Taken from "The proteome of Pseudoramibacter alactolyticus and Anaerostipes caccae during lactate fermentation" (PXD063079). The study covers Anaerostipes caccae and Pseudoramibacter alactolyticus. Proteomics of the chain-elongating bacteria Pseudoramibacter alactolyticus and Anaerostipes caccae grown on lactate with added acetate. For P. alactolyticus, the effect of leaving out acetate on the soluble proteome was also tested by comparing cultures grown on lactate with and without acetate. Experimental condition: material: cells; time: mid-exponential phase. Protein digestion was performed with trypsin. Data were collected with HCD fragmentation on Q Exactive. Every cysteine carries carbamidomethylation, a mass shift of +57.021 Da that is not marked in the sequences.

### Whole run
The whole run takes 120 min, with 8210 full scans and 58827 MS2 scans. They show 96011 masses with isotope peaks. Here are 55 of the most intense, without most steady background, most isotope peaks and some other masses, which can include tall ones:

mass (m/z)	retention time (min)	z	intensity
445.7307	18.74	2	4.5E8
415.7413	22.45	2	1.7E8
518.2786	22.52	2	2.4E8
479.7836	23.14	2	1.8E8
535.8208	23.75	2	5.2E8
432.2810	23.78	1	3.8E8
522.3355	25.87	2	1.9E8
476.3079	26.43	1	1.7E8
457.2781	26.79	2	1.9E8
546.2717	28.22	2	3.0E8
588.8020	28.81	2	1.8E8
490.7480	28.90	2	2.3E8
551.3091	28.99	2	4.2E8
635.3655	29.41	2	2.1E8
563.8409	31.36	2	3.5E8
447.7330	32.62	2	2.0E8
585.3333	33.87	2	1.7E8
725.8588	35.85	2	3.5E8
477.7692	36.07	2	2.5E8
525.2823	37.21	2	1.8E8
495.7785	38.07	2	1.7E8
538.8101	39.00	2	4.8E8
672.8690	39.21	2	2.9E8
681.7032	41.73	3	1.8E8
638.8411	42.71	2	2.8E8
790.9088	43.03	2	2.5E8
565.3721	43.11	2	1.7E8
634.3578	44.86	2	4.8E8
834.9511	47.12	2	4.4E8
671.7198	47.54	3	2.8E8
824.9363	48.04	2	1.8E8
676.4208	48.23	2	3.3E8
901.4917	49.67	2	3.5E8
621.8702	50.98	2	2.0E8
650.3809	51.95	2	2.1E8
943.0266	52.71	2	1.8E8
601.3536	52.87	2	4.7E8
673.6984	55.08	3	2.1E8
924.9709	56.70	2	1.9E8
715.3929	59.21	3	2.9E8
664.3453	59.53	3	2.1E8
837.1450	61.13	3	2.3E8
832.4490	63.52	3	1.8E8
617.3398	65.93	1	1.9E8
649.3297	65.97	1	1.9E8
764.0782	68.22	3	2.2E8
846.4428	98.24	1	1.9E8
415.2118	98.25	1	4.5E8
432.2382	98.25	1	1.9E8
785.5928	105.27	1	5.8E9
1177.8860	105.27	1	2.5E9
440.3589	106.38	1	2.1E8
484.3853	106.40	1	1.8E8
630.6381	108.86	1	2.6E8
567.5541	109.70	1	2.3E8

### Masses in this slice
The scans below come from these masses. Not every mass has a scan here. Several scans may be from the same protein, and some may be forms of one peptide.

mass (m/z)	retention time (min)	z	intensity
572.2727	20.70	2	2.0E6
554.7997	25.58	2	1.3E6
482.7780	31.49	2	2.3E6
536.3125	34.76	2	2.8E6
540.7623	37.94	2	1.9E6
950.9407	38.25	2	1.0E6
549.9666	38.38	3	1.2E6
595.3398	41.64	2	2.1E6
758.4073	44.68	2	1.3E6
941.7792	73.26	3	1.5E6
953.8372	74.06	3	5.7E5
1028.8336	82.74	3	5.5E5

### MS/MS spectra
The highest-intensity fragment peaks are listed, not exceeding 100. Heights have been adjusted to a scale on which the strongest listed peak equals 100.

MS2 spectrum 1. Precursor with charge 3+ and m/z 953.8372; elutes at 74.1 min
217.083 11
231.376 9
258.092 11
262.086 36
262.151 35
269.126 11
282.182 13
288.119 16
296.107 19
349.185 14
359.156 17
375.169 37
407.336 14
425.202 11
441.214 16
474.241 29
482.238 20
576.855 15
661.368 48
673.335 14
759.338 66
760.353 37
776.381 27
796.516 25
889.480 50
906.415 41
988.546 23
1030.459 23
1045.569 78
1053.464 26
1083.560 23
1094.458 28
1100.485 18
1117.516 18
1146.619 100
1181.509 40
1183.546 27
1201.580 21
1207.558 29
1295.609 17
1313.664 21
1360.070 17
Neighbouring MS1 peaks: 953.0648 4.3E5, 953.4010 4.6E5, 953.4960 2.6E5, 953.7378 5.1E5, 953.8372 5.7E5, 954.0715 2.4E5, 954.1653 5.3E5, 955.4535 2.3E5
Plausible peptides:
#1 NM[Oxidation]LVAQSGGPSAAINATITGVIDAGLASSR selected as M+1 - good
Source protein: Pyrophosphate--fructose 6-phosphate 1-phosphotransferase (pfp, B0MJ10, Anaerostipes caccae)
Fragment annotation:
- b2+, 262.086
- y2+, 262.151
- y3+, 349.185
- b3+, 375.169
- b4+, 474.241
- y7+, 661.368
- b6+, 673.335
- y8+, 776.381
- y9+, 889.480
- y10+, 988.546
- y11+, 1045.569
- y12+, 1146.619
- b13-NH3+, 1183.546
- b14+, 1313.664

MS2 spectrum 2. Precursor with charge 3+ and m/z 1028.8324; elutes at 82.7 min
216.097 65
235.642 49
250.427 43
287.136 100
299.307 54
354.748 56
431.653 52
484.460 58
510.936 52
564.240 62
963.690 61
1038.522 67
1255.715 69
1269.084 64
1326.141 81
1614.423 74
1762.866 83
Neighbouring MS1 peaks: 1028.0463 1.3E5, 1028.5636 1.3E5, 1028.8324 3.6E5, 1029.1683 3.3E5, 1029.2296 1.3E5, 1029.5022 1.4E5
Plausible peptides:
#1 TNAFLDEFAEALSQ[Deamidated]CDHVIITDIYAAR - tentative
Source protein: UDP-N-acetylmuramate--L-alanine ligase (murC, B0MG61, Anaerostipes caccae), if the peptide is right
Fragment annotation:
- b2+, 216.097
- b3+, 287.136
- y18++, 1038.522
- y23++, 1326.141
- y15+, 1762.866

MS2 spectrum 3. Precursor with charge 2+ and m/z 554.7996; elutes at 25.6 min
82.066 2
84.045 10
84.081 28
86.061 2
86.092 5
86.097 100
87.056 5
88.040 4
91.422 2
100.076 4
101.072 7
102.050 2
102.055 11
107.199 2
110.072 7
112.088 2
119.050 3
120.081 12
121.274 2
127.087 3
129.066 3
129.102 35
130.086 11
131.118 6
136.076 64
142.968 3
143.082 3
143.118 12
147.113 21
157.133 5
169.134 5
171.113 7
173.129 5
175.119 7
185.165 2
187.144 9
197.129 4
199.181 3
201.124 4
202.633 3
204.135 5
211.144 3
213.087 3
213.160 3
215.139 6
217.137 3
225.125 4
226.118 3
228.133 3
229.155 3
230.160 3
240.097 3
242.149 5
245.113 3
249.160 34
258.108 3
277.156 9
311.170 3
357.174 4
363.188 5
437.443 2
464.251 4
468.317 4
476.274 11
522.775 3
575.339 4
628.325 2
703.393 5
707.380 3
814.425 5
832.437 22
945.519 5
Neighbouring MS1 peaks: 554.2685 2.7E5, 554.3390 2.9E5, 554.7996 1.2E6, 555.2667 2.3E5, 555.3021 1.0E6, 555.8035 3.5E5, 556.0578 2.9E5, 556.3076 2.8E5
Plausible peptides:
#1 YLEQVITDK - firm
Source protein: Pyrophosphate--fructose 6-phosphate 1-phosphotransferase (pfp, B0MJ10, Anaerostipes caccae)
Fragment annotation:
- E-H2O immonium, 84.045
- K-NH3 immonium, 84.081
- L/I immonium, 86.097
- D immonium, 88.040
- Q immonium, 101.072
- E immonium, 102.055
- y1-H2O+, 129.102
- y1-NH3+, 130.086
- Y immonium, 136.076
- y1+, 147.113
- internal-VI-CO, 185.165
- internal-IT-CO, 187.144
- internal-IT-H2O, 197.129
- internal-VI, 213.160
- internal-IT, 215.139
- internal-QV, 228.133
- internal-EQ-H2O, 240.097
- y2-NH3+, 245.113
- a2+, 249.160
- internal-EQ, 258.108
- b2+, 277.156
- internal-EQV, 357.174
- y3+, 363.188
- y4+, 476.274
- y5+, 575.339
- y6+, 703.393
- y7-H2O+, 814.425
- y7+, 832.437
- y8+, 945.519

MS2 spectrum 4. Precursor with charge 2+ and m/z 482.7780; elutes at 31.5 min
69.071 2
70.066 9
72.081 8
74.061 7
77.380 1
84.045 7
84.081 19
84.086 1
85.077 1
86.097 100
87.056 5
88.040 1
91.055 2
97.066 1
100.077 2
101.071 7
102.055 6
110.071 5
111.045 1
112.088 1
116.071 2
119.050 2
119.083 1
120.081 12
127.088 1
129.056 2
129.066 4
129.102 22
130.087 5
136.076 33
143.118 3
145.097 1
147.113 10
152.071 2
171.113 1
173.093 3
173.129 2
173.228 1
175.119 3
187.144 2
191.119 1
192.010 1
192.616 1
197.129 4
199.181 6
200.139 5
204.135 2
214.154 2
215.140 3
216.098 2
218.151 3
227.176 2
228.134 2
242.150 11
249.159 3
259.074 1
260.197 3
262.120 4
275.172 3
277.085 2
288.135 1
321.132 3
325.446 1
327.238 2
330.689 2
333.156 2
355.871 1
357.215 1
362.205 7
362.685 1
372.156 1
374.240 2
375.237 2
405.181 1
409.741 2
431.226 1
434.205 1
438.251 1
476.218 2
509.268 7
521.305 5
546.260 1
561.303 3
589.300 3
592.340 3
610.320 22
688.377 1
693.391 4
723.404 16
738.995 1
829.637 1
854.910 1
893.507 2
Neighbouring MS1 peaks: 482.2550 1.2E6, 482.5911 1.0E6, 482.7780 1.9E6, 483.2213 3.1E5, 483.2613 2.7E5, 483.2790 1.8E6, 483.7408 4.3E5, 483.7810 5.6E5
Plausible peptides:
#1 AGLLTFSGAK - firm
Source protein: UDP-N-acetylmuramate--L-alanine ligase (murC, B0MG61, Anaerostipes caccae)
Fragment annotation:
- T immonium, 74.061
- K-NH3 immonium, 84.081
- L/I immonium, 86.097
- a2+, 101.071
- F immonium, 120.081
- b2+, 129.066
- y1-H2O+, 129.102
- y1-NH3+, 130.087
- internal-GL-CO, 143.118
- y1+, 147.113
- internal-GL, 171.113
- internal-LT-CO, 187.144
- internal-LT-H2O, 197.129
- internal-LL-CO, 199.181
- a3+, 214.154
- internal-LT, 215.140
- internal-SGA, 216.098
- y2+, 218.151
- internal-LL, 227.176
- b3+, 242.150
- y3+, 275.172
- y4+, 362.205
- y8-H2O++, 409.741
- y9-H2O++, 438.251
- y5+, 509.268
- y6+, 610.320
- y7+, 723.404
- y9+, 893.507
Probably co-isolated: AKEM[Oxidation]IYTAFNIK/3 at m/z 482.26, with b2+ 200.139, y2+ 260.197, y3+ 374.240, b4+ 476.218, y4+ 521.305, b5+ 589.300, y6+ 693.391

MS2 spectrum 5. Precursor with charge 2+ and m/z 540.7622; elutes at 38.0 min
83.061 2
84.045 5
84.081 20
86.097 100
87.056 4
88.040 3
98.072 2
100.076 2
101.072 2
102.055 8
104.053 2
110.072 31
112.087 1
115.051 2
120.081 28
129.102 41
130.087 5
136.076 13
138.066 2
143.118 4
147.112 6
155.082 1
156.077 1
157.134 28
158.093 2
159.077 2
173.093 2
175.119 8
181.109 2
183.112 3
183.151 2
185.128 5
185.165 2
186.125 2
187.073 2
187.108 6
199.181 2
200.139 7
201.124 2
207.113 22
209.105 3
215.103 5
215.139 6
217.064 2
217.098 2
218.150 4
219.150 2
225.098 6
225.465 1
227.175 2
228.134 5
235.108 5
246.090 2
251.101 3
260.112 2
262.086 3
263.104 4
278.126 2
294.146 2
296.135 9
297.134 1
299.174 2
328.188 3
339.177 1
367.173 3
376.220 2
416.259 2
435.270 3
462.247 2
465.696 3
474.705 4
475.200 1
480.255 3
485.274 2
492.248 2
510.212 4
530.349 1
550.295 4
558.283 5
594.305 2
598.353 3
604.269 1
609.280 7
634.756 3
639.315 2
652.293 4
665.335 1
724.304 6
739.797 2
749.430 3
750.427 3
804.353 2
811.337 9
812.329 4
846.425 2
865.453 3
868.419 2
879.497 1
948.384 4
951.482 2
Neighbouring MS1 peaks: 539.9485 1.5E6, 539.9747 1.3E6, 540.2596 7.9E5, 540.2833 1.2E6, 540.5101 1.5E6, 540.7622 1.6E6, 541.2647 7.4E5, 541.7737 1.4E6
Plausible peptides: none found

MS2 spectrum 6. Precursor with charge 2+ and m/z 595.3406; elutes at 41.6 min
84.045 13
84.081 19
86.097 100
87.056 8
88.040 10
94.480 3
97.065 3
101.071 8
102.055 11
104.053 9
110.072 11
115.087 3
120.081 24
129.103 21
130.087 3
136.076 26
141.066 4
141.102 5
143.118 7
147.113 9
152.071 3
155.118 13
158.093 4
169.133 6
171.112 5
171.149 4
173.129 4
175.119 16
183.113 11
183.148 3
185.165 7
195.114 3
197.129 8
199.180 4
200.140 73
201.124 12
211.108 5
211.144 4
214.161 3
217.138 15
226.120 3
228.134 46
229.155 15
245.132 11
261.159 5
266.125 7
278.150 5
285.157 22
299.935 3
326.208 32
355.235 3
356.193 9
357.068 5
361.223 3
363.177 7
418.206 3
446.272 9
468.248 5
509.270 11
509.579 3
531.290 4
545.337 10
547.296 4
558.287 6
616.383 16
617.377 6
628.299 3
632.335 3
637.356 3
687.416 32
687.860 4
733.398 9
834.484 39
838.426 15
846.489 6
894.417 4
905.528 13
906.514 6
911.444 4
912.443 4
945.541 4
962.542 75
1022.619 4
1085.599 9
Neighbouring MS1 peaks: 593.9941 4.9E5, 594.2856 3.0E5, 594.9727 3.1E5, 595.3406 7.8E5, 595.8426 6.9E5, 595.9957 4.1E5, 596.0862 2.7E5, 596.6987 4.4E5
Plausible peptides:
#1 NLGAFAAVSAIR - firm
Source protein: Pyrophosphate--fructose 6-phosphate 1-phosphotransferase (pfp, B0MJ10, Anaerostipes caccae)
Fragment annotation:
- L/I immonium, 86.097
- a1+, 87.056
- F immonium, 120.081
- internal-LG-CO, 143.118
- y1-NH3+, 158.093
- internal-LG, 171.112
- y1+, 175.119
- a2+, 200.140
- b2-NH3+, 211.108
- b2+, 228.134
- b3+, 285.157
- b4+, 356.193
- y4+, 446.272
- y5+, 545.337
- y6+, 616.383
- y7+, 687.416
- y8+, 834.484
- y9+, 905.528
- y10+, 962.542

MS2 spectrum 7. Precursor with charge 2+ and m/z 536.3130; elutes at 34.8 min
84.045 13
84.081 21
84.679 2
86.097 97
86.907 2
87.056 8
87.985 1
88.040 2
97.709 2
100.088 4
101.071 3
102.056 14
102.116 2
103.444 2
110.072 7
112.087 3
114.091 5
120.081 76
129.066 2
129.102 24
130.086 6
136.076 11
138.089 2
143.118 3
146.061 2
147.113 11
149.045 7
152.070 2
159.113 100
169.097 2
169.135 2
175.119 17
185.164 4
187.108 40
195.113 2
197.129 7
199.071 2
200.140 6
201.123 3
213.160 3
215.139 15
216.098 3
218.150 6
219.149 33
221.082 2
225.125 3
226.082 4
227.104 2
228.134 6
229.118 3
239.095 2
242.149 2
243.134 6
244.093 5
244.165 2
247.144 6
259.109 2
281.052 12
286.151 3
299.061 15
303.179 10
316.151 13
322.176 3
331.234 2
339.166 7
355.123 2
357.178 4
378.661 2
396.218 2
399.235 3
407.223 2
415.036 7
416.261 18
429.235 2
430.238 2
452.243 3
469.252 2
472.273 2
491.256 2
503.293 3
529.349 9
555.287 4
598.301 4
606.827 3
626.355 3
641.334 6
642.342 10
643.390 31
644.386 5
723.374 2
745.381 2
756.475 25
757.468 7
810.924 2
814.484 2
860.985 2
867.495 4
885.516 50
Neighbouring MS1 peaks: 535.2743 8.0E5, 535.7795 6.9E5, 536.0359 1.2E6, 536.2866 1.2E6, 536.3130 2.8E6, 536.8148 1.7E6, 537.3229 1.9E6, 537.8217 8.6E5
Plausible peptides:
#1 SVELNILQR - firm
Source protein: Pyrophosphate--fructose 6-phosphate 1-phosphotransferase (pfp, B0MJ10, Anaerostipes caccae)
Fragment annotation:
- E-H2O immonium, 84.045
- L/I immonium, 86.097
- N immonium, 87.056
- Q immonium, 101.071
- E immonium, 102.056
- R-NH3 immonium, 112.087
- a2+, 159.113
- b2-H2O+, 169.097
- y1+, 175.119
- b2+, 187.108
- internal-LN-CO, 200.140
- internal-VE-CO, 201.123
- internal-EL-CO, 215.139
- internal-EL-H2O, 225.125
- internal-LN, 228.134
- internal-VE, 229.118
- internal-LQ, 242.149
- internal-EL, 243.134
- y2-NH3+, 286.151
- y2+, 303.179
- b3+, 316.151
- internal-ELN-H2O, 339.166
- internal-ELN, 357.178
- y3-NH3+, 399.235
- y3+, 416.261
- b4+, 429.235
- y4+, 529.349
- y5+, 643.390
- y6+, 756.475
- y7+, 885.516

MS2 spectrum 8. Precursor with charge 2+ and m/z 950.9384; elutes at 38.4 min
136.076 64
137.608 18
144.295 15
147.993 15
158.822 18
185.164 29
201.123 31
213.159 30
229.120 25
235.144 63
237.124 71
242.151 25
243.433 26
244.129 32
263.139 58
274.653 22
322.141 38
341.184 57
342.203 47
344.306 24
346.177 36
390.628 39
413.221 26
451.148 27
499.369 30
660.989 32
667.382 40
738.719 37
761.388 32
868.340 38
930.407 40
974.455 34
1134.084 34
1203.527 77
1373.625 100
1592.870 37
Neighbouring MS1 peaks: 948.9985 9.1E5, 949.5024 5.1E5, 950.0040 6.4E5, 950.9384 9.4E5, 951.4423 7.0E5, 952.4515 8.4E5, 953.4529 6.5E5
Plausible peptides:
#1 YVTYGIDNDEFTYTAK selected as M+1 - good
Source protein: UDP-N-acetylmuramate--L-alanine ligase (murC, B0MG61, Anaerostipes caccae)
Fragment annotation:
- Y immonium, 136.076
- y2-NH3+, 201.123
- a2+, 235.144
- b2+, 263.139
- internal-TYG, 322.141
- b3-H2O+, 346.177
- y8+, 974.455
- y10+, 1203.527
- y12+, 1373.625

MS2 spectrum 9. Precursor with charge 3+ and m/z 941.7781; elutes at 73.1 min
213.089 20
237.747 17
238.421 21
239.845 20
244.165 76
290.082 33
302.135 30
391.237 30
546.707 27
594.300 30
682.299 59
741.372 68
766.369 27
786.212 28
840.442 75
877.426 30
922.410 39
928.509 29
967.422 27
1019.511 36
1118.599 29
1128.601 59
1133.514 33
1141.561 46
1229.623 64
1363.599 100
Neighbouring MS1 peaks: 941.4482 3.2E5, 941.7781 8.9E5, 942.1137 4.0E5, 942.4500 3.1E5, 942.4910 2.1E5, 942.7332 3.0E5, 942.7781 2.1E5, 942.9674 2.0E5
Plausible peptides:
#1 VGHSNVFVTEACEYTNSFLEFFPK selected as M+1 - good
Source protein: UDP-N-acetylmuramate--L-alanine ligase (murC, B0MG61, Anaerostipes caccae)
Fragment annotation:
- y2+, 244.165
- internal-TEA, 302.135
- y3+, 391.237
- b6+, 594.300
- b7+, 741.372
- b8+, 840.442
- b11+, 1141.561
- y10+, 1229.623

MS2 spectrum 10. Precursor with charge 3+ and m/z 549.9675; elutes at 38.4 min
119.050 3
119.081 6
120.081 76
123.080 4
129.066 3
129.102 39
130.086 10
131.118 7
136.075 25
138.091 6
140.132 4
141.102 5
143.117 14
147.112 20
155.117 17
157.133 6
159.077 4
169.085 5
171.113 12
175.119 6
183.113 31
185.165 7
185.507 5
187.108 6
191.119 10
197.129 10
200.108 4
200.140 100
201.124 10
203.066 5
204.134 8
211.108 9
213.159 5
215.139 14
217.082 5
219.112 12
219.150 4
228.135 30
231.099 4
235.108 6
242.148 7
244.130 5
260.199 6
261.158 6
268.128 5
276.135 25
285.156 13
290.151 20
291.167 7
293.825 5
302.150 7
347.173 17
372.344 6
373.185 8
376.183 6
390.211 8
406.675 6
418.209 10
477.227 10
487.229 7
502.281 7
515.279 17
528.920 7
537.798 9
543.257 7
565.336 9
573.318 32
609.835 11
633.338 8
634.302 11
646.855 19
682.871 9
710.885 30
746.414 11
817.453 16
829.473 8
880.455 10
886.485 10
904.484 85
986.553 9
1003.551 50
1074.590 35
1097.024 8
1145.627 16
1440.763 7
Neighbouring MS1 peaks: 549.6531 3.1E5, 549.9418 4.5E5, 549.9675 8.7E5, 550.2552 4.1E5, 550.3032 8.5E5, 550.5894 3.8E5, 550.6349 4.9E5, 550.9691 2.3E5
Against scan 6, this peptide measures about 458.21 Da heavier. The peaks in common include that scan's b2+ and b3+. Shifted by that mass: that scan's y1+ to 633.338 (y6+ here), y4+ to 904.484 (y9+ here), y5+ to 1003.551 (y10+ here), y6+ to 1074.590 (y11+ here), y7+ to 1145.627 (y12+ here).
Plausible peptides:
#1 NLGAFAAVSAIRGESGK - firm
Source protein: Pyrophosphate--fructose 6-phosphate 1-phosphotransferase (pfp, B0MJ10, Anaerostipes caccae)
Fragment annotation:
- F immonium, 120.081
- internal-GA, 129.066
- y1-H2O+, 129.102
- y1-NH3+, 130.086
- internal-LG-CO, 143.117
- y1+, 147.112
- internal-SA, 159.077
- internal-LG, 171.113
- y2-NH3+, 187.108
- internal-AF-CO, 191.119
- a2+, 200.140
- y2+, 204.134
- b2-NH3+, 211.108
- internal-ES, 217.082
- internal-AF, 219.112
- b2+, 228.135
- internal-LGA, 242.148
- b3-NH3+, 268.128
- internal-GAF, 276.135
- b3+, 285.156
- internal-AFA, 290.151
- y3+, 291.167
- internal-GAFA, 347.173
- y5+, 477.227
- y10++, 502.281
- y11++, 537.798
- y12++, 573.318
- y6+, 633.338
- y13++, 646.855
- y15++, 710.885
- y7+, 746.414
- y8+, 817.453
- y9+, 904.484
- y10+, 1003.551
- y11+, 1074.590
- y12+, 1145.627

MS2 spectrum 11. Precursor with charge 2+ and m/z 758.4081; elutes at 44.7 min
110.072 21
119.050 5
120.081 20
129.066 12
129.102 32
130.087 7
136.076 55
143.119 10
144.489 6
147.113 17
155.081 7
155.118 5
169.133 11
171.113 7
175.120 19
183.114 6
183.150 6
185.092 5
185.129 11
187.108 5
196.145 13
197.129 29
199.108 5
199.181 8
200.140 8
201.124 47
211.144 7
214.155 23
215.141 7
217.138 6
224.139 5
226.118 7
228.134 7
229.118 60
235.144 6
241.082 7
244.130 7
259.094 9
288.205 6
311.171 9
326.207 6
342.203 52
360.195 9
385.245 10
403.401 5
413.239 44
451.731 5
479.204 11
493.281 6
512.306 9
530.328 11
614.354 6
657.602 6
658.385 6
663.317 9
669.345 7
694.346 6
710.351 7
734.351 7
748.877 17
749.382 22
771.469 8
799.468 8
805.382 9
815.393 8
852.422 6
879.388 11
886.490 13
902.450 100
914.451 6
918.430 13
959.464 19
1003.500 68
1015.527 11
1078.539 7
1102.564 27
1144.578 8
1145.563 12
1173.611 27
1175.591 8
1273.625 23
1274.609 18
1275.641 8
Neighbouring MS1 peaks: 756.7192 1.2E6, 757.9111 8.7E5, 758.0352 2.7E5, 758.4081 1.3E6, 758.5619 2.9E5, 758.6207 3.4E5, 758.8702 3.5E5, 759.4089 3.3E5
Plausible peptides:
#1 DLLAVTPAAALGSCR selected as M+1 - firm
Source protein: Pyrophosphate--fructose 6-phosphate 1-phosphotransferase (pfp, B0MJ10, Anaerostipes caccae)
Fragment annotation:
- internal-AV-CO, 143.119
- internal-AV, 171.113
- y1+, 175.120
- internal-LA, 185.129
- internal-TP, 199.108
- a2+, 201.124
- b2+, 229.118
- internal-PAAA, 311.171
- b3+, 342.203
- a4+, 385.245
- b4+, 413.239
- y9++, 451.731
- y4+, 479.204
- b5+, 512.306
- y6+, 663.317
- y7+, 734.351
- precursor-NH3++, 749.382
- y9+, 902.450
- y10+, 1003.500
- y11+, 1102.564
- y12+, 1173.611

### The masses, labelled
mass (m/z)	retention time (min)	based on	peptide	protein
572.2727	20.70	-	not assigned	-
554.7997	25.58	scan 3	YLEQVITDK	pfp
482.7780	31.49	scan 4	AGLLTFSGAK	murC
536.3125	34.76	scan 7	SVELNILQR	pfp
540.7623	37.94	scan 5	not assigned	-
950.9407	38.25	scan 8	YVTYGIDNDEFTYTAK selected as M+1	murC
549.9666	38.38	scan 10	NLGAFAAVSAIRGESGK	pfp
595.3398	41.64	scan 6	NLGAFAAVSAIR	pfp
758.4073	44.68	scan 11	DLLAVTPAAALGSCR selected as M+1	pfp
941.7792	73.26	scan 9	VGHSNVFVTEACEYTNSFLEFFPK selected as M+1	murC
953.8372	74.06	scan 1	NM[Oxidation]LVAQSGGPSAAINATITGVIDAGLASSR selected as M+1	pfp
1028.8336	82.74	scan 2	TNAFLDEFAEALSQ[Deamidated]CDHVIITDIYAAR (only a guess)	murC, if the peptide is right

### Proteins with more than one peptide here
- Scans 1, 3, 6, 7, 10 and 11: 6 peptides of Pyrophosphate--fructose 6-phosphate 1-phosphotransferase (pfp, B0MJ10, Anaerostipes caccae). These scans cover residues 3-32, 65-79, 278-286, 293-301 and 317-333 of its 406 residues.
- Scans 4, 8 and 9: 3 peptides of UDP-N-acetylmuramate--L-alanine ligase (murC, B0MG61, Anaerostipes caccae). These scans cover residues 157-180, 238-253 and 309-318 of its 433 residues. Scan 2 may belong here too.